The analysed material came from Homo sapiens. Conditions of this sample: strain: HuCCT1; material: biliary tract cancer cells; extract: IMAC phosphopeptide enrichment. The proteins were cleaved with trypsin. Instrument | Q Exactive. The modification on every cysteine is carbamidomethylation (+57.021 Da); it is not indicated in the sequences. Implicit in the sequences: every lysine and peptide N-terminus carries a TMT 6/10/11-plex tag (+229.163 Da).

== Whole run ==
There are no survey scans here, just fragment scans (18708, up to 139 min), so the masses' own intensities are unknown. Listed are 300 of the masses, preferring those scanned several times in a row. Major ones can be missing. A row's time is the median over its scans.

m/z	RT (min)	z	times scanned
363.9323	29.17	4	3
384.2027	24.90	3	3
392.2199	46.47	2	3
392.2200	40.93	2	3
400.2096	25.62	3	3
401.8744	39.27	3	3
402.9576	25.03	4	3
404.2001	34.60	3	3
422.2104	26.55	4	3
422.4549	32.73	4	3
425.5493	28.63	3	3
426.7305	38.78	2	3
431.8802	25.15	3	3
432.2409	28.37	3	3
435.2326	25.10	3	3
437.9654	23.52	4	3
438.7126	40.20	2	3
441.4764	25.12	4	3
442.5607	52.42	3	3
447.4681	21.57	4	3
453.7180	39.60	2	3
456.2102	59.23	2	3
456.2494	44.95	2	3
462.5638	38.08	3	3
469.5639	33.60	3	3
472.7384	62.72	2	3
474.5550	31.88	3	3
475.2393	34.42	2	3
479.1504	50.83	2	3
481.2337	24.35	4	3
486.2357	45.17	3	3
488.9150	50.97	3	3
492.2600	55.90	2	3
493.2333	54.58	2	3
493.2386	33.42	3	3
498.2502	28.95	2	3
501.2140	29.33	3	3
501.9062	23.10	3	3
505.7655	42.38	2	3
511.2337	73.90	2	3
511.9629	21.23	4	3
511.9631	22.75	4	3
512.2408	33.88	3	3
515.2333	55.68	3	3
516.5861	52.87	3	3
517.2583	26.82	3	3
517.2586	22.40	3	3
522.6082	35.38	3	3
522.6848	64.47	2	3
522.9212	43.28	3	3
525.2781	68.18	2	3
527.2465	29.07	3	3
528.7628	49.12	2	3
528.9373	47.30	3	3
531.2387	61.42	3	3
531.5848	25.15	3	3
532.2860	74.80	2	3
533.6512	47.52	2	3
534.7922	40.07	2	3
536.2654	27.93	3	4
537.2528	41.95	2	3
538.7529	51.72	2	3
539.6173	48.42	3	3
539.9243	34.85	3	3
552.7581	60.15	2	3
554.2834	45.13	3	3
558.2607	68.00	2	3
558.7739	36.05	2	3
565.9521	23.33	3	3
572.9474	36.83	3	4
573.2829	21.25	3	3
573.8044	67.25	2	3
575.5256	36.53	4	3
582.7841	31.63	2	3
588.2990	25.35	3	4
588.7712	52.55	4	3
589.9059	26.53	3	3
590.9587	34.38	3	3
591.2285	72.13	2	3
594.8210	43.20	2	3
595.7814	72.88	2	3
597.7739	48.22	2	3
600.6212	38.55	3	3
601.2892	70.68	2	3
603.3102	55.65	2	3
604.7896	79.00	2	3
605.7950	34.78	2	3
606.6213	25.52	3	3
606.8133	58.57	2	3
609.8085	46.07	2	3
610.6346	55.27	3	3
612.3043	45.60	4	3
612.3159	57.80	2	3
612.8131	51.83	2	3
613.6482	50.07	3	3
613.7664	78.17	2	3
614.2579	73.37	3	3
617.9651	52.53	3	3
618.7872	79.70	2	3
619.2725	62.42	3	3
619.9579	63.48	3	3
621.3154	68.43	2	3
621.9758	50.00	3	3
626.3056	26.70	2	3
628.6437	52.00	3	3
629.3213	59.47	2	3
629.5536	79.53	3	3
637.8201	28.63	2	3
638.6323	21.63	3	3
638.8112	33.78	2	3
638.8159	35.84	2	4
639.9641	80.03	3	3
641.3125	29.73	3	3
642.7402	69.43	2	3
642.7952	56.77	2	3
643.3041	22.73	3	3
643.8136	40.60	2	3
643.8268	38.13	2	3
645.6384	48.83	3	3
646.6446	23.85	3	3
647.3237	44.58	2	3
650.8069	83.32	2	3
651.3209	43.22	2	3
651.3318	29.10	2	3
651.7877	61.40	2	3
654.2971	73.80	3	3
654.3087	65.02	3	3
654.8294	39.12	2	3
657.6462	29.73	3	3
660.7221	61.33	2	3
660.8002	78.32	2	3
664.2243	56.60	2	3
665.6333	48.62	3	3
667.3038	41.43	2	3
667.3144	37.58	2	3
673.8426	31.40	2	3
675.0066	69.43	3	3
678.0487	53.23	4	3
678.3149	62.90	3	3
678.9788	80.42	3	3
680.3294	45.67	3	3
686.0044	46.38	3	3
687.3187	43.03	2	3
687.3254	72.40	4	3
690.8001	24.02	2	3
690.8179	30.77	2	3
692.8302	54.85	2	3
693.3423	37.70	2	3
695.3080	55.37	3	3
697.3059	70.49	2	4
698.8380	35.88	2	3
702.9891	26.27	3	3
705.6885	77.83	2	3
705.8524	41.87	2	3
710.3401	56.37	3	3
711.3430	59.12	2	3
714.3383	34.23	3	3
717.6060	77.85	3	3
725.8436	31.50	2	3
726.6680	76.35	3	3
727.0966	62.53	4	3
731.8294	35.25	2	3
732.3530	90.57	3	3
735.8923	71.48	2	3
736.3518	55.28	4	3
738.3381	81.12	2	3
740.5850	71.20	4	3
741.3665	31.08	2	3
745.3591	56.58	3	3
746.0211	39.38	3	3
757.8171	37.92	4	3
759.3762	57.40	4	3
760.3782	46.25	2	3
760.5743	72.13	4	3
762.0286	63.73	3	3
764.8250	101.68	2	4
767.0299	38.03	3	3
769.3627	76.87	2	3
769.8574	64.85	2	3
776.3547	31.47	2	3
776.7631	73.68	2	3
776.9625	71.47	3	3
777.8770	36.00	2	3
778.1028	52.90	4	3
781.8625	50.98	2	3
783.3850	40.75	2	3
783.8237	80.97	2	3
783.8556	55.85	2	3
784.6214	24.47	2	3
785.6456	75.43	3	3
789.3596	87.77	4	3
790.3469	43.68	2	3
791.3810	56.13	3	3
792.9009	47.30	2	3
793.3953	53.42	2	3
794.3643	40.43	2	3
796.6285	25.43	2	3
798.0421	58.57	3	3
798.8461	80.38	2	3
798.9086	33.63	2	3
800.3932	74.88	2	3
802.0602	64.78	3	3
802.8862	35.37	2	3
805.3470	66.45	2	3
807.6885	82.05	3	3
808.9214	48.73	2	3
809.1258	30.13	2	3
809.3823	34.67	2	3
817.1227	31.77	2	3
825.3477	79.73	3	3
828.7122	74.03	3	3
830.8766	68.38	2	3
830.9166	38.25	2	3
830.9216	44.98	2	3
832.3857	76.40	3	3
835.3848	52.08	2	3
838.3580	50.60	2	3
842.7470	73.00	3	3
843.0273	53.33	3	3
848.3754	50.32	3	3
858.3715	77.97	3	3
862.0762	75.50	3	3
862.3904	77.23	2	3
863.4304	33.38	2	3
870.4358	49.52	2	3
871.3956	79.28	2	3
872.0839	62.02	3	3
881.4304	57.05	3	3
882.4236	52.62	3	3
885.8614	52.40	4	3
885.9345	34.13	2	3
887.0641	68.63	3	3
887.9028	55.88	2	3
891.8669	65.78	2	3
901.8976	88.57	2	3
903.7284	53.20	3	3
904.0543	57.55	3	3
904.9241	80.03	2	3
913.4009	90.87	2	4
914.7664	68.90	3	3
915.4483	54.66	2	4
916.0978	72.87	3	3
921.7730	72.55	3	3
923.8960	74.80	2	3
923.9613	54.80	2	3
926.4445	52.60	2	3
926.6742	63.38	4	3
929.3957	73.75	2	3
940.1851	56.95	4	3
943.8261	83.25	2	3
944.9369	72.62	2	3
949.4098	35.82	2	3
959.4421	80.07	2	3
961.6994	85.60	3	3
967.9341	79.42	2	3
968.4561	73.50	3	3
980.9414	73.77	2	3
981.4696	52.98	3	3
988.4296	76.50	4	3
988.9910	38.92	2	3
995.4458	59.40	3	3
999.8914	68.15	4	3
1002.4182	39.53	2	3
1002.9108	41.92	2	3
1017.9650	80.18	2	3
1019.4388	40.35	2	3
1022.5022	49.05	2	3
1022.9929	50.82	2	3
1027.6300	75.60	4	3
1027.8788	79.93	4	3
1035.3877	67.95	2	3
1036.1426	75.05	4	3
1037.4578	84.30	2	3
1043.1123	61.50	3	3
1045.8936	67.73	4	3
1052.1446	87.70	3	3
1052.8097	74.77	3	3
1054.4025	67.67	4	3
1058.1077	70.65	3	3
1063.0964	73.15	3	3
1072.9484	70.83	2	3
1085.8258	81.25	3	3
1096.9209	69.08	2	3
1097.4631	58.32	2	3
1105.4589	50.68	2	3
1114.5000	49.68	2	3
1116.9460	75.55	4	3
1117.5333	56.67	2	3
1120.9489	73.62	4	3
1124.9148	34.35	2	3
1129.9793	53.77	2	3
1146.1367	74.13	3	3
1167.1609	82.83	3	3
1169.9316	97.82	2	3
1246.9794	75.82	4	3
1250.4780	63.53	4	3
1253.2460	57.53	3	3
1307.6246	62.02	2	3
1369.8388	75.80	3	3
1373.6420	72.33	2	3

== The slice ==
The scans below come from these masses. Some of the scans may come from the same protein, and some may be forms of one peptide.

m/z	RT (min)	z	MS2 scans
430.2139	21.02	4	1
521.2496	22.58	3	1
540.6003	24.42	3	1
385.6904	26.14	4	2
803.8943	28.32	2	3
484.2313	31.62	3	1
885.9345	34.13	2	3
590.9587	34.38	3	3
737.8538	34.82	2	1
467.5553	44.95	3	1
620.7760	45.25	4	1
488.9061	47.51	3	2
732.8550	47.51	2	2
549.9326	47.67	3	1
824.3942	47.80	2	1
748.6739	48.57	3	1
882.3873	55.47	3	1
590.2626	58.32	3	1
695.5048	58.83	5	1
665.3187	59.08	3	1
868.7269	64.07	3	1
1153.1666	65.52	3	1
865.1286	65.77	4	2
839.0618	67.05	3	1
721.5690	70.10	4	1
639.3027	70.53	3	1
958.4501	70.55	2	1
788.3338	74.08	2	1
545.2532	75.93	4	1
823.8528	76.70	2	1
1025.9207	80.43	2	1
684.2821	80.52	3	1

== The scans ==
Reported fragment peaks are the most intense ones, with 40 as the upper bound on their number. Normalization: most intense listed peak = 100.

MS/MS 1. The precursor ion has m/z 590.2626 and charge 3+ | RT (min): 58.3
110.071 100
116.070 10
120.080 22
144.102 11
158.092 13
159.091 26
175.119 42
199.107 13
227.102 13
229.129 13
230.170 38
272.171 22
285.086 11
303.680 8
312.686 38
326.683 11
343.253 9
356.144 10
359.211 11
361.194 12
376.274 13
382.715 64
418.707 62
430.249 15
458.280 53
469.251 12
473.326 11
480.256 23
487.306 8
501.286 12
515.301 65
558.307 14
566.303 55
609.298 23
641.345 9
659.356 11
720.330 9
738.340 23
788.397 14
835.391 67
Candidate: LDGHS[Phospho]DPEESFAR
Match probability: 0.99
Protein: Reticulophagy regulator 3 (RETREG3, Q86VR2)
Identified fragments: 175.119: y1, 480.256: y4, 609.298: y5, 738.340: y6, 835.391: y7, 343.253: b1, 458.280: b2, 515.301: b3, 326.683: b4 2+, 158.092: y1-NH3, 229.129: y2-NH3, 720.330: y6-H2O, 361.194: b5-H3PO4 2+, 418.707: b6-H3PO4 2+, 487.306: a3, 199.107: internal-PE-CO, 227.102: internal-PE, 356.144: internal-PEE, 110.071: H immonium, 120.080: F immonium, 230.170: whole tag

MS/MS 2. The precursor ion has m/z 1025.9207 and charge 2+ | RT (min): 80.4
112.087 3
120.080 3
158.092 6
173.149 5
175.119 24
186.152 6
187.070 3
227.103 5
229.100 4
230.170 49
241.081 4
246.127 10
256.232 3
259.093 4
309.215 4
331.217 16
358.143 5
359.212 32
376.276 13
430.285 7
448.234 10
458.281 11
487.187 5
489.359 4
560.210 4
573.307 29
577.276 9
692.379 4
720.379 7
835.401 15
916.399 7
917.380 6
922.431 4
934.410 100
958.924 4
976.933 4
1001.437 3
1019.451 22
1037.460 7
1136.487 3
Candidate: EVDFDS[Phospho]DPMEECLR
Match probability: 0.99
Protein: RNA exonuclease 1 homolog (REXO1, Q8N1G1)
Identified fragments: 175.119: y1, 448.234: y3, 577.276: y4, 934.410: y7, 359.212: b1, 458.281: b2, 573.307: b3, 720.379: b4, 835.401: b5, 158.092: y1-NH3, 916.399: y7-H2O, 917.380: y7-NH3, 1019.451: b7-H3PO4, 331.217: a1, 430.285: a2, 692.379: a4, 976.933: p-H3PO4 2+, 229.100: internal-PM, 241.081: internal-EE-H2O, 259.093: internal-EE, 358.143: internal-PME, 487.187: internal-PMEE, 112.087: R-NH3 immonium, 120.080: F immonium, 230.170: whole tag

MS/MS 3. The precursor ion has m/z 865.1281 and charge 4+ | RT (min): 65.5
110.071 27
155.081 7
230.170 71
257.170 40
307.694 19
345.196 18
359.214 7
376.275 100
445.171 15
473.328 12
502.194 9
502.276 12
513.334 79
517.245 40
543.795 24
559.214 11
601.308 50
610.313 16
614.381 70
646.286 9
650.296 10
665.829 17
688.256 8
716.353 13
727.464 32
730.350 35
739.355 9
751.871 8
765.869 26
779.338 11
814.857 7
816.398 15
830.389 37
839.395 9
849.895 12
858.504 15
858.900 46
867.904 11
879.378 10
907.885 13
Candidate: DGDEKT[Phospho]DEEAEGPYS[Phospho]DNEMLTHK
Match probability: 0.65
Could also be: DGDEKT[Phospho]DEEAEGPY[Phospho]SDNEMLTHK, 0.30
Protein: Receptor expression-enhancing protein 3 (REEP3, Q6NUK4)
Identified fragments (first sequence): 376.275: y1, 513.334: y2, 257.170: y2 2+, 614.381: y3, 307.694: y3 2+, 727.464: y4, 858.504: y5, 345.196: b1, 517.245: b3, 646.286: b4, 502.276: b5 2+, 650.296: b7 2+, 779.338: b9 2+, 814.857: b10 2+, 879.378: b11 2+, 907.885: b12 2+, 543.795: b6-H3PO4 2+, 601.308: b7-H3PO4 2+, 665.829: b8-H3PO4 2+, 730.350: b9-H3PO4 2+, 765.869: b10-H3PO4 2+, 830.389: b11-H3PO4 2+, 858.900: b12-H3PO4 2+, 155.081: internal-GP, 110.071: H immonium, 230.170: whole tag

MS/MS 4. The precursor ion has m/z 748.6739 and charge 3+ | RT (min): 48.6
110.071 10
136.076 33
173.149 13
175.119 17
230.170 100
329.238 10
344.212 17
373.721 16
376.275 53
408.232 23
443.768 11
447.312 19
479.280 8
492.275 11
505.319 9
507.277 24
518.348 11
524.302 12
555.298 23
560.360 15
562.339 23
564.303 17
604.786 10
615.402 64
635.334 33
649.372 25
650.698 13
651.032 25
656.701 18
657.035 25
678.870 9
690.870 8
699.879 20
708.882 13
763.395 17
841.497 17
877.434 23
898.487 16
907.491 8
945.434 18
Candidate: VSSSRS[Phospho]VS[Phospho]GS[Phospho]PEPAAK
Match probability: 0.75
Could also be: VSS[Phospho]SRSVS[Phospho]GS[Phospho]PEPAAK, 0.05; VS[Phospho]SSRSVS[Phospho]GS[Phospho]PEPAAK, 0.05; VSSS[Phospho]RSVS[Phospho]GS[Phospho]PEPAAK, 0.05
Protein: Serine/arginine repetitive matrix protein 1 (SRRM1, Q8IYB3)
Identified fragments (first sequence): 376.275: y1, 447.312: y2, 518.348: y3, 615.402: y4, 841.497: y6, 329.238: b1, 373.721: b5 2+, 408.232: b6-H3PO4 2+, 230.170: whole tag

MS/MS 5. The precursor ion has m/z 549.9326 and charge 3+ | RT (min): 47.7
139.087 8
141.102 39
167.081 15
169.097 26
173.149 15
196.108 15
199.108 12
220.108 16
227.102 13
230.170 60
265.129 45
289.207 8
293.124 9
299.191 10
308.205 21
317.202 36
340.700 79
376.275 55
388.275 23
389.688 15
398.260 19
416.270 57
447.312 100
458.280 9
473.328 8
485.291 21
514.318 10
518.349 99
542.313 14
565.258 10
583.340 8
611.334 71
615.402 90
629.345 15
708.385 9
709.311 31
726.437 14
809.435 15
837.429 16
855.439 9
Candidate: SVS[Phospho]GS[Phospho]PEPAAK
Match probability: 0.98
Protein: Serine/arginine repetitive matrix protein 1 (SRRM1, Q8IYB3)
Identified fragments: 376.275: y1, 447.312: y2, 518.349: y3, 615.402: y4, 308.205: y4 2+, 317.202: b1, 416.270: b2, 726.437: y5-H2O, 398.260: b2-H2O, 485.291: b3-H3PO4, 565.258: b3-H2O, 542.313: b4-H3PO4, 709.311: b5-H3PO4, 289.207: a1, 388.275: a2, 141.102: internal-PA-CO, 169.097: internal-PA, 199.108: internal-PE-CO, 227.102: internal-PE, 230.170: whole tag

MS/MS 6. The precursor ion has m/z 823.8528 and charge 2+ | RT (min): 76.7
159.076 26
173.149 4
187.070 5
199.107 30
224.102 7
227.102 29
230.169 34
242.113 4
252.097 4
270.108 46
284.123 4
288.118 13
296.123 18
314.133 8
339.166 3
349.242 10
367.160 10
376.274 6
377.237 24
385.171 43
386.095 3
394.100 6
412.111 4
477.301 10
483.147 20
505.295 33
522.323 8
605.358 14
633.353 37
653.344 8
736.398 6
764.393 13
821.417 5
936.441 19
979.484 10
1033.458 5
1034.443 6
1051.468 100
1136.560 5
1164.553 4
Candidate: FQQMGDDLPES[Phospho]A
Match probability: 0.99
Protein: mRNA turnover protein 4 homolog (MRTO4, Q9UKD2)
Identified fragments: 386.095: y3, 483.147: y4, 377.237: b1, 505.295: b2, 633.353: b3, 764.393: b4, 821.417: b5, 936.441: b6, 1051.468: b7, 1164.553: b8, 159.076: y2-H3PO4, 288.118: y3-H3PO4, 385.171: y4-H3PO4, 1033.458: b7-H2O, 1034.443: b7-NH3, 349.242: a1, 477.301: a2, 605.358: a3, 736.398: a4, 1136.560: a8, 199.107: internal-PE-CO, 227.102: internal-PE, 394.100: internal-PES[Phospho], 230.169: whole tag

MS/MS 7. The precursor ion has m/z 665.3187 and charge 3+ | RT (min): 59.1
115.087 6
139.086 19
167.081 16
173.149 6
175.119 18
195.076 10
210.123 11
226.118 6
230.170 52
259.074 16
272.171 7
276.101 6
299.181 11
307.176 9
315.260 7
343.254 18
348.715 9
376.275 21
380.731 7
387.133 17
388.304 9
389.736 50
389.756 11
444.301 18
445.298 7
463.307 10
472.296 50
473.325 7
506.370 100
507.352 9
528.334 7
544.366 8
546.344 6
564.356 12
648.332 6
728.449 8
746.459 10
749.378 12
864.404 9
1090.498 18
Candidate: LEPAS[Phospho]PPEDTSAEVSR
Match probability: 0.90
Protein: General transcription factor II-I repeat domain-containing protein 1 (GTF2IRD1, Q9UHL9)
Identified fragments: 175.119: y1, 648.332: y6, 749.378: y7, 864.404: y8, 1090.498: y10, 343.254: b1, 472.296: b2, 315.260: a1, 444.301: a2, 230.170: whole tag

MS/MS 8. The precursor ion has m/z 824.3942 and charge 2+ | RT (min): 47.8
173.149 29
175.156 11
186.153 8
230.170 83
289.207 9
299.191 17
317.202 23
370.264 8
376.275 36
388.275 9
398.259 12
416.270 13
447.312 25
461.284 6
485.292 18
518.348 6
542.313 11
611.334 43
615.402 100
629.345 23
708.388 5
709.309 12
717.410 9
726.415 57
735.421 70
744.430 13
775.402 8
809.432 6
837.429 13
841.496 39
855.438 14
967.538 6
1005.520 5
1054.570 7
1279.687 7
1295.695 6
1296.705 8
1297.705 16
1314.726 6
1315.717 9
Same neutral mass as scan 5, at another charge and at about the same time. Shared peaks include scan 5's b1, b2, y1, y2, y3 and y4.
Candidate: SVS[Phospho]GS[Phospho]PEPAAK
Match probability: 0.95
Protein: Serine/arginine repetitive matrix protein 1 (SRRM1, Q8IYB3)
Identified fragments: 376.275: y1, 447.312: y2, 518.348: y3, 615.402: y4, 841.496: y6, 317.202: b1, 416.270: b2, 967.538: y8-H3PO4, 398.259: b2-H2O, 485.292: b3-H3PO4, 542.313: b4-H3PO4, 709.309: b5-H3PO4, 289.207: a1, 388.275: a2, 775.402: p-H3PO4 2+, 230.170: whole tag

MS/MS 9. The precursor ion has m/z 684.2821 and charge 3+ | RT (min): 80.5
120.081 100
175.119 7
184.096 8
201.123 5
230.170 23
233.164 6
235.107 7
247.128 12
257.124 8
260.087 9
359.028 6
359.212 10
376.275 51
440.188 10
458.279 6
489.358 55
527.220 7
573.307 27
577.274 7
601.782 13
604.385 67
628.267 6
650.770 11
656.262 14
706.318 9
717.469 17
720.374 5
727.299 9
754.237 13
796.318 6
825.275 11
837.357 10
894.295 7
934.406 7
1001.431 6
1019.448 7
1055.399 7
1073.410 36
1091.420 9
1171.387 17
The same neutral mass as scan 2, in a different charge state and at about the same time. Recurring here: scan 2's b1, b2, b3, b4, y1, y4 and y7.
Candidate: EVDFDS[Phospho]DPMEECLR
Match probability: 0.99
Protein: RNA exonuclease 1 homolog (REXO1, Q8N1G1)
Identified fragments: 175.119: y1, 577.274: y4, 706.318: y5, 837.357: y6, 934.406: y7, 359.212: b1, 458.279: b2, 573.307: b3, 720.374: b4, 1019.448: b7-H3PO4, 120.081: F immonium, 230.170: whole tag

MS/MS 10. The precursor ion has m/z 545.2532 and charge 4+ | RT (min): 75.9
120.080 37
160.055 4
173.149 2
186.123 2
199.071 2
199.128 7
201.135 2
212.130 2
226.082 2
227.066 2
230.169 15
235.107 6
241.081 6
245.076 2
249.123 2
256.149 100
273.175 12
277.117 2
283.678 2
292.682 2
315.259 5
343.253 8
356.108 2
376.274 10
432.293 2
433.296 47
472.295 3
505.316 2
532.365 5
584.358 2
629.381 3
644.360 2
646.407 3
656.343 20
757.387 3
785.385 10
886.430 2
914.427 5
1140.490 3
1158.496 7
Candidate: IES[Phospho]DEEEDFENVGK
Match probability: 0.99
Protein: Remodeling and spacing factor 1 (RSF1, Q96T23)
Identified fragments: 376.274: y1, 433.296: y2, 532.365: y3, 646.407: y4, 343.253: b1, 472.295: b2, 629.381: y4-NH3, 656.343: b4-H3PO4, 785.385: b5-H3PO4, 914.427: b6-H3PO4, 1158.496: b8-H3PO4, 315.259: a1, 227.066: internal-DE-H2O, 245.076: internal-DE, 249.123: internal-FE-CO, 277.117: internal-FE, 120.080: F immonium, 230.169: whole tag

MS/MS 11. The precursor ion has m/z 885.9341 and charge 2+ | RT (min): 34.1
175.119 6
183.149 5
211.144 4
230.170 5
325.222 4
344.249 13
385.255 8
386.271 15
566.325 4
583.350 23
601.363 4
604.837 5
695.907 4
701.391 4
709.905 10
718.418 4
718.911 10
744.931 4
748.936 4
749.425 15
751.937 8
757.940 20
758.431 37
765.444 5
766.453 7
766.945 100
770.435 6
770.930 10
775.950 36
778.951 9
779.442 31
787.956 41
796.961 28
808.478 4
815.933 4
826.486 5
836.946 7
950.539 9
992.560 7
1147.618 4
Candidate: RQS[Phospho]PS[Phospho]PSTRPIR
Match probability: 0.65
Could also be: RQSPS[Phospho]PS[Phospho]TRPIR, 0.05; RQS[Phospho]PSPS[Phospho]TRPIR, 0.05; RQSPS[Phospho]PST[Phospho]RPIR, 0.05
Protein: Serine/arginine repetitive matrix protein 1 (SRRM1, Q8IYB3)
Identified fragments (first sequence): 175.119: y1, 385.255: y3, 826.486: y7, 386.271: b1, 808.478: y7-H2O, 992.560: y9-H3PO4, 583.350: b3-H3PO4, 836.946: p-H3PO4 2+, 230.170: whole tag

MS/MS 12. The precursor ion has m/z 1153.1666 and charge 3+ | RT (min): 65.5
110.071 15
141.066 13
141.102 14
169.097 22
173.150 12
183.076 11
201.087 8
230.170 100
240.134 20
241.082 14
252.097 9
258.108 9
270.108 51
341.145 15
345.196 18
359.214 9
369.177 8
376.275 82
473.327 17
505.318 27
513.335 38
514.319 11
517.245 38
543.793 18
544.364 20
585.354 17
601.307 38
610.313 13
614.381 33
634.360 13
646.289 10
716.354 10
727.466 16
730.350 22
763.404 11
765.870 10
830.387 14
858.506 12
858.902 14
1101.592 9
Candidate: DGDEKT[Phospho]DEEAEGPYS[Phospho]DNEMLTHK
Match probability: 0.65
Could also be: DGDEKT[Phospho]DEEAEGPY[Phospho]SDNEMLTHK, 0.30
Protein: Receptor expression-enhancing protein 3 (REEP3, Q6NUK4)
Identified fragments (first sequence): 376.275: y1, 513.335: y2, 614.381: y3, 727.466: y4, 858.506: y5, 1101.592: y7, 345.196: b1, 517.245: b3, 646.289: b4, 543.793: b6-H3PO4 2+, 601.307: b7-H3PO4 2+, 730.350: b9-H3PO4 2+, 765.870: b10-H3PO4 2+, 830.387: b11-H3PO4 2+, 858.902: b12-H3PO4 2+, 183.076: internal-EA-H2O, 201.087: internal-EA, 258.108: internal-AEG, 110.071: H immonium, 230.170: whole tag

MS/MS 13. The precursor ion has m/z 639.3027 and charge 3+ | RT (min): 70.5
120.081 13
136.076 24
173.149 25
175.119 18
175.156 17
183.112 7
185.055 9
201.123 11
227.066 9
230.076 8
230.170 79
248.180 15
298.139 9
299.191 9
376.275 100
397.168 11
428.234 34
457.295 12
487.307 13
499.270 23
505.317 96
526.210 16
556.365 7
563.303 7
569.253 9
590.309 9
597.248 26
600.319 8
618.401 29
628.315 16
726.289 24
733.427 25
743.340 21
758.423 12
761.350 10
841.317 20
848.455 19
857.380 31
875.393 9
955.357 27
Candidate: S[Phospho]EAEDNLDDLEK
Match probability: 0.99
Protein: Serine/arginine repetitive matrix protein 1 (SRRM1, Q8IYB3)
Identified fragments: 376.275: y1, 505.317: y2, 618.401: y3, 733.427: y4, 848.455: y5, 397.168: b1, 526.210: b2, 597.248: b3, 726.289: b4, 841.317: b5, 955.357: b6, 487.307: y2-H2O, 428.234: b2-H3PO4, 499.270: b3-H3PO4, 628.315: b4-H3PO4, 743.340: b5-H3PO4, 857.380: b6-H3PO4, 569.253: a3, 230.076: internal-DN, 230.170: whole tag

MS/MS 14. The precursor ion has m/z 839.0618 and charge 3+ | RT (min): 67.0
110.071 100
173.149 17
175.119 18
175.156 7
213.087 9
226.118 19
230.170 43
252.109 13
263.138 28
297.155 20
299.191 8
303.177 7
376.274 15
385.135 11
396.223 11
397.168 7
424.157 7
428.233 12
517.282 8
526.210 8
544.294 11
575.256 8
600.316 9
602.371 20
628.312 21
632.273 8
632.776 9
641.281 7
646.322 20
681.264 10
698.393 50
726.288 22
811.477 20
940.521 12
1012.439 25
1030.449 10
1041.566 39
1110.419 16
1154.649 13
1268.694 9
Candidate: S[Phospho]EAEPDGDHNITELPQAVAGR
Match probability: 0.99
Protein: Suppressor of SWI4 1 homolog (PPAN, Q9NQ55)
Identified fragments: 175.119: y1, 303.177: y3, 698.393: y7, 811.477: y8, 940.521: y9, 1041.566: y10, 1154.649: y11, 1268.694: y12, 397.168: b1, 526.210: b2, 726.288: b4, 1110.419: b8, 681.264: b10 2+, 428.233: b2-H3PO4, 628.312: b4-H3PO4, 1012.439: b8-H3PO4, 575.256: b9-H3PO4 2+, 632.273: b10-H3PO4 2+, 213.087: internal-PD, 226.118: internal-PQ, 252.109: internal-HN, 297.155: internal-PQA, 385.135: internal-PDGD, 396.223: internal-PQAV, 424.157: internal-GDHN, 110.071: H immonium, 230.170: whole tag, 632.776: b10-H3PO4 2+ M+1

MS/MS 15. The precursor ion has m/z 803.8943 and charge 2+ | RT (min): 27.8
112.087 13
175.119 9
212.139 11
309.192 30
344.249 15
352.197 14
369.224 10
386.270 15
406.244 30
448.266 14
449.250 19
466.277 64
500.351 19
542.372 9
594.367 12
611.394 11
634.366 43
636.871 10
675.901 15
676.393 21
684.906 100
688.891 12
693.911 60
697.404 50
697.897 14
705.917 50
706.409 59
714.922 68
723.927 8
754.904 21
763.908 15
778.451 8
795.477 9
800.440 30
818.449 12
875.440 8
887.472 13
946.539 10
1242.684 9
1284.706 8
Candidate: RRS[Phospho]PS[Phospho]PAPPPR
Match probability: 0.99
Protein: Serine/arginine repetitive matrix protein 1 (SRRM1, Q8IYB3)
Identified fragments: 175.119: y1, 369.224: y3, 466.277: y4, 634.366: y6, 386.270: b1, 542.372: b2, 352.197: y3-NH3, 448.266: y4-H2O, 449.250: y4-NH3, 800.440: y8-H3PO4, 611.394: b3-H3PO4, 875.440: b5-H3PO4, 754.904: p-H3PO4 2+, 112.087: R-NH3 immonium

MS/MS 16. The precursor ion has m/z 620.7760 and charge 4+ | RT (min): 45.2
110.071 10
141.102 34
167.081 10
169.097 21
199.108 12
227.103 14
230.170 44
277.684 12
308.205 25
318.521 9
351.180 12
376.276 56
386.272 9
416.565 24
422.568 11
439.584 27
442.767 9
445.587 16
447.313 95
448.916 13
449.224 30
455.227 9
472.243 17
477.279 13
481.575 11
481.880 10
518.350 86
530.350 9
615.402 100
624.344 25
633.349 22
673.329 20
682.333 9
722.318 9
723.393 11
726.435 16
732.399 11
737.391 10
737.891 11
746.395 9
Candidate: RVS[Phospho]SSRS[Phospho]VS[Phospho]GS[Phospho]PEPAAK
Match probability: 0.50
Could also be: RVS[Phospho]SS[Phospho]RSVS[Phospho]GS[Phospho]PEPAAK, 0.05; RVS[Phospho]S[Phospho]SRSVS[Phospho]GS[Phospho]PEPAAK, 0.05
Protein: Serine/arginine repetitive matrix protein 1 (SRRM1, Q8IYB3), if the peptide is right
Identified fragments (first sequence): 376.276: y1, 447.313: y2, 518.350: y3, 615.402: y4, 308.205: y4 2+, 386.272: b1, 726.435: y5-H2O, 277.684: b3-H3PO4 2+, 442.767: b6-H3PO4 2+, 624.344: a3, 141.102: internal-PA-CO, 169.097: internal-PA, 199.108: internal-PE-CO, 227.103: internal-PE, 230.170: whole tag

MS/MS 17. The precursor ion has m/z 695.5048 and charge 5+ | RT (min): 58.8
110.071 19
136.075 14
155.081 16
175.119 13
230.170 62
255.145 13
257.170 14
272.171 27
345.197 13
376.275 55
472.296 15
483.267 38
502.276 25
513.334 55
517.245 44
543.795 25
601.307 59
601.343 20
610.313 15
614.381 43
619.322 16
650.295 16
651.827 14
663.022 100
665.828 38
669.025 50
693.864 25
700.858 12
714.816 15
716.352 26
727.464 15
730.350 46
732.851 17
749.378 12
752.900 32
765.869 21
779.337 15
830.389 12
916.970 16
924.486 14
Candidate: DGDEKT[Phospho]DEEAEGPYS[Phospho]DNEM[Oxidation]LTHK
Match probability: 0.90
Could also be: DGDEKT[Phospho]DEEAEGPY[Phospho]SDNEM[Oxidation]LTHK, 0.05
Protein: Receptor expression-enhancing protein 3 (REEP3, Q6NUK4)
Identified fragments (first sequence): 376.275: y1, 513.334: y2, 257.170: y2 2+, 614.381: y3, 727.464: y4, 345.197: b1, 517.245: b3, 502.276: b5 2+, 650.295: b7 2+, 714.816: b8 2+, 779.337: b9 2+, 732.851: y10-H3PO4 2+, 543.795: b6-H3PO4 2+, 601.307: b7-H3PO4 2+, 665.828: b8-H3PO4 2+, 730.350: b9-H3PO4 2+, 765.869: b10-H3PO4 2+, 830.389: b11-H3PO4 2+, 155.081: internal-GP, 110.071: H immonium, 136.075: Y immonium, 230.170: whole tag

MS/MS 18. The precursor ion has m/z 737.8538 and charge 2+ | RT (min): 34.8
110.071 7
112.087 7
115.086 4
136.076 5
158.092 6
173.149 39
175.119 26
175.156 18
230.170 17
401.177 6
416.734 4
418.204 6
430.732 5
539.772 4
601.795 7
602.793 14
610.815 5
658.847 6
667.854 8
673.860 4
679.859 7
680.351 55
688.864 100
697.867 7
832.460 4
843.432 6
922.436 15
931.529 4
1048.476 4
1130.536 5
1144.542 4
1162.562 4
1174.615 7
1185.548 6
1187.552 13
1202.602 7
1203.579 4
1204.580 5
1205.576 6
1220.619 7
Candidate: not identified

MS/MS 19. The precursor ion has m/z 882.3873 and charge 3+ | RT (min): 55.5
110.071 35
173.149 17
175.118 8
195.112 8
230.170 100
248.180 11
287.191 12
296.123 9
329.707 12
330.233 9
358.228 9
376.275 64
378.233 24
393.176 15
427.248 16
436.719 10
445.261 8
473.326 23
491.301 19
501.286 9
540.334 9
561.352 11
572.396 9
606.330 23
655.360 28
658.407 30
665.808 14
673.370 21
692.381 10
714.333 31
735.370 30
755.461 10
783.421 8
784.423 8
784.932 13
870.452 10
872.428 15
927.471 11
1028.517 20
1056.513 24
Candidate: GAS[Phospho]LDAGSGEPPM[Oxidation]DYHEDDK
Match probability: 0.55
Could also be: GASLDAGS[Phospho]GEPPM[Oxidation]DYHEDDK, 0.45
Protein: Anoctamin-1 (ANO1, Q5XXA6)
Identified fragments (first sequence): 376.275: y1, 491.301: y2, 606.330: y3, 735.370: y4, 872.428: y5, 436.719: y5 2+, 287.191: b1, 358.228: b2, 427.248: b3-H3PO4, 540.334: b4-H3PO4, 655.360: b5-H3PO4, 783.421: b7-H3PO4, 870.452: b8-H3PO4, 927.471: b9-H3PO4, 1056.513: b10-H3PO4, 330.233: a2, 195.112: internal-PP, 110.071: H immonium, 230.170: whole tag

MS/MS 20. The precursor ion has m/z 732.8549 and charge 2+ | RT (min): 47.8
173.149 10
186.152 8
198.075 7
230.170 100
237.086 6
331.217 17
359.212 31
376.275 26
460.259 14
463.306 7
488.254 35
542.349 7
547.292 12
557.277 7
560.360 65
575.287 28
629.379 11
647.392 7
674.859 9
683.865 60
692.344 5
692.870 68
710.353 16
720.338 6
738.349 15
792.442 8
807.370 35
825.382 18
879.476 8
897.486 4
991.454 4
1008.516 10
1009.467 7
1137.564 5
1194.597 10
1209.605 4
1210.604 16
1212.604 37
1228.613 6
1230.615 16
Candidate: EESYS[Phospho]PSK
Match probability: 0.99
Protein: Remodeling and spacing factor 1 (RSF1, Q96T23)
Identified fragments: 376.275: y1, 463.306: y2, 560.360: y3, 359.212: b1, 488.254: b2, 575.287: b3, 738.349: b4, 542.349: y3-H2O, 629.379: y4-H3PO4, 792.442: y5-H3PO4, 879.476: y6-H3PO4, 1008.516: y7-H3PO4, 557.277: b3-H2O, 720.338: b4-H2O, 807.370: b5-H3PO4, 991.454: b7-H3PO4, 331.217: a1, 460.259: a2, 547.292: a3, 710.353: a4, 683.865: p-H3PO4 2+, 230.170: whole tag

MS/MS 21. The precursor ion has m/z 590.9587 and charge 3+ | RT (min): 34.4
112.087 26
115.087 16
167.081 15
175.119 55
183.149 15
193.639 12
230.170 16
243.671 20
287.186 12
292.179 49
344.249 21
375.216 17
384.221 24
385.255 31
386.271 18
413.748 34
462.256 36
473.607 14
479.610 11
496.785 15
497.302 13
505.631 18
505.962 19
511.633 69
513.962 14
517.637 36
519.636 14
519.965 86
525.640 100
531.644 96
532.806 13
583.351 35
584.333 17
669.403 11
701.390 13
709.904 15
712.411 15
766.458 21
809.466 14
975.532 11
Candidate: RQS[Phospho]PS[Phospho]PSTRPIR
Match probability: 0.90
Protein: Serine/arginine repetitive matrix protein 1 (SRRM1, Q8IYB3)
Identified fragments: 175.119: y1, 385.255: y3, 413.748: y7 2+, 386.271: b1, 193.639: b1 2+, 712.411: y6-NH3, 809.466: y7-NH3, 496.785: y9-H3PO4 2+, 497.302: b2-NH3, 583.351: b3-H3PO4, 292.179: b3-H3PO4 2+, 112.087: R-NH3 immonium, 230.170: whole tag

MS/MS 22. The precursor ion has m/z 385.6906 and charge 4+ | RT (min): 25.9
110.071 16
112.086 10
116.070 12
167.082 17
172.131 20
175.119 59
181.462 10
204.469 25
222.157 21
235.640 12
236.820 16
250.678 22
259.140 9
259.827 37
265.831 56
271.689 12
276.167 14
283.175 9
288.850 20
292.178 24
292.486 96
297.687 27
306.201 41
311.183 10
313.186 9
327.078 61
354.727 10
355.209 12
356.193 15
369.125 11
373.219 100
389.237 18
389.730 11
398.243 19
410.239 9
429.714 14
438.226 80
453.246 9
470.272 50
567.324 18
Candidate: RRS[Phospho]PS[Phospho]PPPTR
Match probability: 0.99
Protein: Serine/arginine repetitive matrix protein 1 (SRRM1, Q8IYB3)
Identified fragments: 175.119: y1, 276.167: y2, 373.219: y3, 470.272: y4, 235.640: y4 2+, 567.324: y5, 271.689: b2 2+, 181.462: b2 3+, 259.140: y2-NH3, 355.209: y3-H2O, 356.193: y3-NH3, 453.246: y4-NH3, 306.201: b3-H3PO4 2+, 354.727: b4-H3PO4 2+, 438.226: b5-H3PO4 2+, 112.086: R-NH3 immonium

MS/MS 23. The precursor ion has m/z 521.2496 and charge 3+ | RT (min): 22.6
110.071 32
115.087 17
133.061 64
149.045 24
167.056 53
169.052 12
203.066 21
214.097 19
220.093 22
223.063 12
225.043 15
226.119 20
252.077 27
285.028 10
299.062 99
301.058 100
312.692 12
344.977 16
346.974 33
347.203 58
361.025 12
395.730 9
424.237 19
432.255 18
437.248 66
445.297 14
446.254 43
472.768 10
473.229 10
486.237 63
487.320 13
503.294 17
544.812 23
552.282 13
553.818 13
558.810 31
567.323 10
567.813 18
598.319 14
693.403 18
Candidate: TRHS[Phospho]PTPQQSN
Match probability: 0.30
Protein: Serine/arginine repetitive matrix protein 1 (SRRM1, Q8IYB3), if the peptide is right
Identified fragments: 133.061: y1, 220.093: y2, 487.320: b2, 312.692: b3 2+, 203.066: y2-NH3, 693.403: b4-H3PO4, 347.203: b4-H3PO4 2+, 395.730: b5-H3PO4 2+, 446.254: b6-H3PO4 2+, 486.237: b6-H2O 2+, 558.810: b8-H3PO4 2+, 110.071: H immonium

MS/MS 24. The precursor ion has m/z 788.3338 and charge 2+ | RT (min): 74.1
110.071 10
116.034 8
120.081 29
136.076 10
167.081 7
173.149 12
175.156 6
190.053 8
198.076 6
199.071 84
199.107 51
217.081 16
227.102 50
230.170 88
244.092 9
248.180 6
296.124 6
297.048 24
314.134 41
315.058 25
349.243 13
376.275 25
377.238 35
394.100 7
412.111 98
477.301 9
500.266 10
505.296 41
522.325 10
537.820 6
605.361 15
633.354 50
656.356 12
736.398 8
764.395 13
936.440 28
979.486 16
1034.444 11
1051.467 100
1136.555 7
Against scan 6, this peptide measures about 71.04 Da lighter. Shared peaks include scan 6's b1, b2, b3, b4, b6 and b7. Moved by the same mass: scan 6's y3 to 315.058 (y2 here), y4 to 412.111 (y3 here).
Candidate: FQQMGDDLPES[Phospho]
Match probability: 0.99
Protein: mRNA turnover protein 4 homolog (MRTO4, Q9UKD2)
Identified fragments: 315.058: y2, 412.111: y3, 377.238: b1, 505.296: b2, 633.354: b3, 764.395: b4, 936.440: b6, 1051.467: b7, 217.081: y2-H3PO4, 297.048: y2-H2O, 314.134: y3-H3PO4, 394.100: y3-H2O, 1034.444: b7-NH3, 349.243: a1, 477.301: a2, 605.361: a3, 736.398: a4, 199.107: internal-PE-CO, 227.102: internal-PE, 120.081: F immonium, 230.170: whole tag

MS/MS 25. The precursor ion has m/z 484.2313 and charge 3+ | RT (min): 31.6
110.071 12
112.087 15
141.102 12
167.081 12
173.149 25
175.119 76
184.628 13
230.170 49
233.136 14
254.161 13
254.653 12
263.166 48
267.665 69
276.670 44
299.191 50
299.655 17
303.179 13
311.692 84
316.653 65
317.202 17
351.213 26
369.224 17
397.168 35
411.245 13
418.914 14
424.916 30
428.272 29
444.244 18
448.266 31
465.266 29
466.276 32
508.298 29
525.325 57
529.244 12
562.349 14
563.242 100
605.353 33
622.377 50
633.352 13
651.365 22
Candidate: S[Phospho]PS[Phospho]PAPPPRR
Match probability: 0.99
Protein: Serine/arginine repetitive matrix protein 1 (SRRM1, Q8IYB3)
Identified fragments: 175.119: y1, 428.272: y3, 525.325: y4, 263.166: y4 2+, 622.377: y5, 311.692: y5 2+, 397.168: b1, 411.245: y3-NH3, 508.298: y4-NH3, 254.653: y4-NH3 2+, 605.353: y5-NH3, 303.179: y5-NH3 2+, 563.242: b3-H3PO4, 254.161: internal-PR, 351.213: internal-PPR, 448.266: internal-PPPR, 112.087: R-NH3 immonium, 230.170: whole tag

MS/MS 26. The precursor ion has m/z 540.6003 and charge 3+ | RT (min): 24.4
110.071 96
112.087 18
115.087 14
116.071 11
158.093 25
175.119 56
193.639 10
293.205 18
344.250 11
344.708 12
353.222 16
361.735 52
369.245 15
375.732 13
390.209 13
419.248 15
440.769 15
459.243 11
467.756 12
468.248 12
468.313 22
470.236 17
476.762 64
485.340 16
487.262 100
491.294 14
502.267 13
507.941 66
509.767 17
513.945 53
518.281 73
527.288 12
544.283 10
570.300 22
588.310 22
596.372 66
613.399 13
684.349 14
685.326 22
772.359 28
Candidate: RVQHSDT[Phospho]PSGAR
Match probability: 0.99
Protein: Anoctamin-1 (ANO1, Q5XXA6)
Identified fragments: 175.119: y1, 390.209: y4, 487.262: y5, 193.639: b1 2+, 485.340: b2, 613.399: b3, 375.732: b4 2+, 419.248: b5 2+, 476.762: b6 2+, 158.093: y1-NH3, 470.236: y5-NH3, 570.300: y6-H3PO4, 685.326: y7-H3PO4, 772.359: y8-H3PO4, 468.313: b2-NH3, 596.372: b3-NH3, 467.756: b6-H2O 2+, 468.248: b6-NH3 2+, 518.281: b7-H3PO4 2+, 507.941: p-H3PO4 3+, 110.071: H immonium, 112.087: R-NH3 immonium

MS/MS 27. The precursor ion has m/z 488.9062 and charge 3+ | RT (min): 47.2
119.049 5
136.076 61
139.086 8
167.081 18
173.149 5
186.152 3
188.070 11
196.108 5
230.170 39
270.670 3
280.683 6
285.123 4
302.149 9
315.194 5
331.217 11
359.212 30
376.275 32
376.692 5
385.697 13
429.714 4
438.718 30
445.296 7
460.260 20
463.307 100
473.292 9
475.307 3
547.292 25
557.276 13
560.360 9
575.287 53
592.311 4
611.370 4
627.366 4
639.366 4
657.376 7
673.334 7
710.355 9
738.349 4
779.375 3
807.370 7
The same neutral mass as scan 20, in a different charge state. Shared peaks include that scan's b1, b3, b4, y1, y2 and y3.
Candidate: EESYS[Phospho]PSK
Match probability: 0.99
Protein: Remodeling and spacing factor 1 (RSF1, Q96T23)
Identified fragments: 376.275: y1, 463.307: y2, 560.360: y3, 280.683: y3 2+, 359.212: b1, 575.287: b3, 738.349: b4, 445.296: y2-H2O, 315.194: y4-H3PO4 2+, 557.276: b3-H2O, 807.370: b5-H3PO4, 331.217: a1, 460.260: a2, 547.292: a3, 710.355: a4, 136.076: Y immonium, 230.170: whole tag

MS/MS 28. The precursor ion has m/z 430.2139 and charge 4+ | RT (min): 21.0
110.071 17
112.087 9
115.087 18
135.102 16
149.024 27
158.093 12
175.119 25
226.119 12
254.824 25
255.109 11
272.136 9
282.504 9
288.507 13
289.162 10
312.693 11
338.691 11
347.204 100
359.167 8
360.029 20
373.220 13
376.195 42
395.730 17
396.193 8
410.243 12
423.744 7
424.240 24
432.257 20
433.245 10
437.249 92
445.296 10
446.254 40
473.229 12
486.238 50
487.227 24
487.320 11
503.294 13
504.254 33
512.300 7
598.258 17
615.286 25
Candidate: TRHS[Phospho]PTPQQSNR
Match probability: 0.99
Protein: Serine/arginine repetitive matrix protein 1 (SRRM1, Q8IYB3)
Identified fragments: 175.119: y1, 289.162: y2, 376.195: y3, 504.254: y4, 487.320: b2, 312.693: b3 2+, 396.193: b4 2+, 158.093: y1-NH3, 272.136: y2-NH3, 359.167: y3-NH3, 486.238: y4-H2O, 487.227: y4-NH3, 615.286: y5-NH3, 347.204: b4-H3PO4 2+, 395.730: b5-H3PO4 2+, 446.254: b6-H3PO4 2+, 226.119: internal-PQ, 110.071: H immonium, 112.087: R-NH3 immonium

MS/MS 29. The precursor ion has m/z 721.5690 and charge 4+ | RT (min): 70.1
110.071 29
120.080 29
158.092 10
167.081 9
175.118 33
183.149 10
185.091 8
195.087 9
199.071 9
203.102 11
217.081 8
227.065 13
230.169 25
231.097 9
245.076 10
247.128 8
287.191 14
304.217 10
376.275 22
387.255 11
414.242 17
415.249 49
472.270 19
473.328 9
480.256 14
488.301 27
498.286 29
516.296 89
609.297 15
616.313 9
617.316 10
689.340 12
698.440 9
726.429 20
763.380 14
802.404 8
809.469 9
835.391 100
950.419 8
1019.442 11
Against scan 1, the neutral mass is about 1114.48 Da heavier. Recurring here: scan 1's y1, y4, y5 and y7.
Candidate: GQTPLTEGSEDLDGHS[Phospho]DPEESFAR
Match probability: 0.75
Could also be: GQTPLTEGS[Phospho]EDLDGHSDPEESFAR, 0.10
Protein: Reticulophagy regulator 3 (RETREG3, Q86VR2)
Identified fragments (first sequence): 175.118: y1, 480.256: y4, 609.297: y5, 835.391: y7, 950.419: y8, 287.191: b1, 415.249: b2, 516.296: b3, 726.429: b5, 158.092: y1-NH3, 1019.442: y9-H3PO4, 498.286: b3-H2O, 809.469: b6-H2O, 387.255: a2, 488.301: a3, 698.440: a5, 195.087: internal-GH, 199.071: internal-SE-H2O, 203.102: internal-TE-CO, 217.081: internal-SE, 227.065: internal-ED-H2O, 231.097: internal-TE, 245.076: internal-ED, 110.071: H immonium, 120.080: F immonium, 230.169: whole tag

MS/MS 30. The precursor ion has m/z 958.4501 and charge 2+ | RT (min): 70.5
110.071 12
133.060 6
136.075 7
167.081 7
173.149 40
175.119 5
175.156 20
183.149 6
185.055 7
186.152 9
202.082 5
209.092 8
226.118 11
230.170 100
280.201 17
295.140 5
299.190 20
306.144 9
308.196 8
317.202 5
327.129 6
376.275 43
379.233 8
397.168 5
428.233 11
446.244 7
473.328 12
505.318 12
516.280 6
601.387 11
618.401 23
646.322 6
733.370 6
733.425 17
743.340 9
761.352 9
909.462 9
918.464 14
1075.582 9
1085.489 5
The same neutral mass as scan 13, in a different charge state and at about the same time. The peaks in common include that scan's b1, y1, y2, y3 and y4.
Candidate: S[Phospho]EAEDNLDDLEK
Match probability: 0.99
Protein: Serine/arginine repetitive matrix protein 1 (SRRM1, Q8IYB3)
Identified fragments: 376.275: y1, 505.318: y2, 618.401: y3, 733.425: y4, 1075.582: y7, 397.168: b1, 428.233: b2-H3PO4, 743.340: b5-H3PO4, 1085.489: b8-H3PO4, 909.462: p-H3PO4 2+, 230.170: whole tag

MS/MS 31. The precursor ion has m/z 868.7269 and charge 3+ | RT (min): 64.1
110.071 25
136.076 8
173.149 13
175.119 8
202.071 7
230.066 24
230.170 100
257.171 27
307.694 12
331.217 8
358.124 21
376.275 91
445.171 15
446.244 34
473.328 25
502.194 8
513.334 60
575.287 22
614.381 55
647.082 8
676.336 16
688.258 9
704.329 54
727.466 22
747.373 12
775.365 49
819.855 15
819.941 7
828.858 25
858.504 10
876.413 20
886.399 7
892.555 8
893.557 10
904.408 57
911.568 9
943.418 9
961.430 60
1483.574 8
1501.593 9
Relative to scan 17, this peptide measures about 869.33 Da lighter. The peaks in common include that scan's y1, y2, y2 2+, y3 and y4.
Candidate: TDEEAEGPYS[Phospho]DNEMLTHK
Match probability: 0.80
Could also be: TDEEAEGPY[Phospho]SDNEMLTHK, 0.20
Protein: Receptor expression-enhancing protein 3 (REEP3, Q6NUK4)
Identified fragments (first sequence): 376.275: y1, 513.334: y2, 257.171: y2 2+, 614.381: y3, 307.694: y3 2+, 727.466: y4, 858.504: y5, 331.217: b1, 446.244: b2, 575.287: b3, 704.329: b4, 775.365: b5, 904.408: b6, 961.430: b7, 886.399: b6-H2O, 943.418: b7-H2O, 676.336: a4, 747.373: a5, 876.413: a6, 110.071: H immonium, 136.076: Y immonium, 230.170: whole tag

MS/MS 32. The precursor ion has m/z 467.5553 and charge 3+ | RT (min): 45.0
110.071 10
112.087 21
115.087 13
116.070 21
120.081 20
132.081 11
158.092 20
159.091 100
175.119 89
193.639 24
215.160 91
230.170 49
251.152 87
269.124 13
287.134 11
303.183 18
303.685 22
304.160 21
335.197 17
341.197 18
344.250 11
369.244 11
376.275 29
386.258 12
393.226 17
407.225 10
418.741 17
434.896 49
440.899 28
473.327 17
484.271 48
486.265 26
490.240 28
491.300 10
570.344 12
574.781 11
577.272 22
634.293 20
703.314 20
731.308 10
Candidate: RDVS[Phospho]GSWER
Match probability: 0.99
Protein: Reticulophagy regulator 3 (RETREG3, Q86VR2)
Identified fragments: 175.119: y1, 304.160: y2, 490.240: y3, 577.272: y4, 634.293: y5, 193.639: b1 2+, 251.152: b2 2+, 158.092: y1-NH3, 287.134: y2-NH3, 703.314: y6-H3PO4, 484.271: b2-NH3, 335.197: b4-H3PO4 2+, 407.225: b6-H3PO4 2+, 434.896: p-H3PO4 3+, 112.087: R-NH3 immonium, 159.091: W immonium, 230.170: whole tag

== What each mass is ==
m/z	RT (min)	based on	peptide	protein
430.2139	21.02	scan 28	TRHS[Phospho]PTPQQSNR	SRRM1
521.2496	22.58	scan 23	TRHS[Phospho]PTPQQSN (only a guess)	SRRM1, if the peptide is right
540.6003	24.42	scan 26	RVQHSDT[Phospho]PSGAR	ANO1
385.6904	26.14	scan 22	RRS[Phospho]PS[Phospho]PPPTR	SRRM1
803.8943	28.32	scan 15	RRS[Phospho]PS[Phospho]PAPPPR	SRRM1
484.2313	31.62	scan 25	S[Phospho]PS[Phospho]PAPPPRR	SRRM1
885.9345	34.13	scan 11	RQS[Phospho]PS[Phospho]PSTRPIR (site uncertain)	SRRM1
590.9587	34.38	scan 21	RQS[Phospho]PS[Phospho]PSTRPIR	SRRM1
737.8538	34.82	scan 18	unassigned	-
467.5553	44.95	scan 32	RDVS[Phospho]GSWER	RETREG3
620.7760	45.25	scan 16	RVS[Phospho]SSRS[Phospho]VS[Phospho]GS[Phospho]PEPAAK (only a guess)	SRRM1, if the peptide is right
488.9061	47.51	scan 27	EESYS[Phospho]PSK	RSF1
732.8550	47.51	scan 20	EESYS[Phospho]PSK	RSF1
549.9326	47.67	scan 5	SVS[Phospho]GS[Phospho]PEPAAK	SRRM1
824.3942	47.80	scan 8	SVS[Phospho]GS[Phospho]PEPAAK	SRRM1
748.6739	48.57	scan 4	VSSSRS[Phospho]VS[Phospho]GS[Phospho]PEPAAK (site uncertain)	SRRM1
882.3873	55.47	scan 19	GAS[Phospho]LDAGSGEPPM[Oxidation]DYHEDDK (site uncertain)	ANO1
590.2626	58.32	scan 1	LDGHS[Phospho]DPEESFAR	RETREG3
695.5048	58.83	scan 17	DGDEKT[Phospho]DEEAEGPYS[Phospho]DNEM[Oxidation]LTHK (site uncertain)	REEP3
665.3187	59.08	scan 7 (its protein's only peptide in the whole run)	LEPAS[Phospho]PPEDTSAEVSR	GTF2IRD1 (rests on one peptide)
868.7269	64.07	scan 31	TDEEAEGPYS[Phospho]DNEMLTHK (site uncertain)	REEP3
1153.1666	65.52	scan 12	DGDEKT[Phospho]DEEAEGPYS[Phospho]DNEMLTHK (site uncertain)	REEP3
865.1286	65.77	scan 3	DGDEKT[Phospho]DEEAEGPYS[Phospho]DNEMLTHK (site uncertain)	REEP3
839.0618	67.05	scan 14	S[Phospho]EAEPDGDHNITELPQAVAGR	PPAN
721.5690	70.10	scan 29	GQTPLTEGSEDLDGHS[Phospho]DPEESFAR (site uncertain)	RETREG3
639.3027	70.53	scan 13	S[Phospho]EAEDNLDDLEK	SRRM1
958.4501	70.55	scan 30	S[Phospho]EAEDNLDDLEK	SRRM1
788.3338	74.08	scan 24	FQQMGDDLPES[Phospho]	MRTO4
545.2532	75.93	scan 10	IES[Phospho]DEEEDFENVGK	RSF1
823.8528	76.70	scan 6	FQQMGDDLPES[Phospho]A	MRTO4
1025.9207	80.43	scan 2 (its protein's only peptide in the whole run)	EVDFDS[Phospho]DPMEECLR	REXO1 (rests on one peptide)
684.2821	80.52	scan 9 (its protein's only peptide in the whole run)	EVDFDS[Phospho]DPMEECLR	REXO1 (rests on one peptide)

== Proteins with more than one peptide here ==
- Scans 1, 29 and 32: 3 peptides of Reticulophagy regulator 3 (RETREG3, Q86VR2). These scans cover residues 23-31 and 305-328 of its 466 residues.
- Scans 3, 12, 17 and 31: 2 peptides of Receptor expression-enhancing protein 3 (REEP3, Q6NUK4). These scans cover residues 196-218 of its 255 residues.
- Scans 4, 5, 8, 11, 13, 15, 21, 22, 25, 28 and 30: 8 peptides of Serine/arginine repetitive matrix protein 1 (SRRM1, Q8IYB3). These scans cover residues 411-422, 547-556, 558-569, 711-722, 747-762 and 874-885 of its 904 residues. Scans 16 and 23 may belong here too.
- Scans 6 and 24: 2 peptides of mRNA turnover protein 4 homolog (MRTO4, Q9UKD2). These scans cover residues 215-226 of its 239 residues.
- Scans 10, 20 and 27: 2 peptides of Remodeling and spacing factor 1 (RSF1, Q96T23). These scans cover residues 469-476 and 1343-1356 of its 1441 residues.
- Scans 19 and 26: 2 peptides of Anoctamin-1 (ANO1, Q5XXA6). These scans cover residues 82-93 and 105-124 of its 986 residues.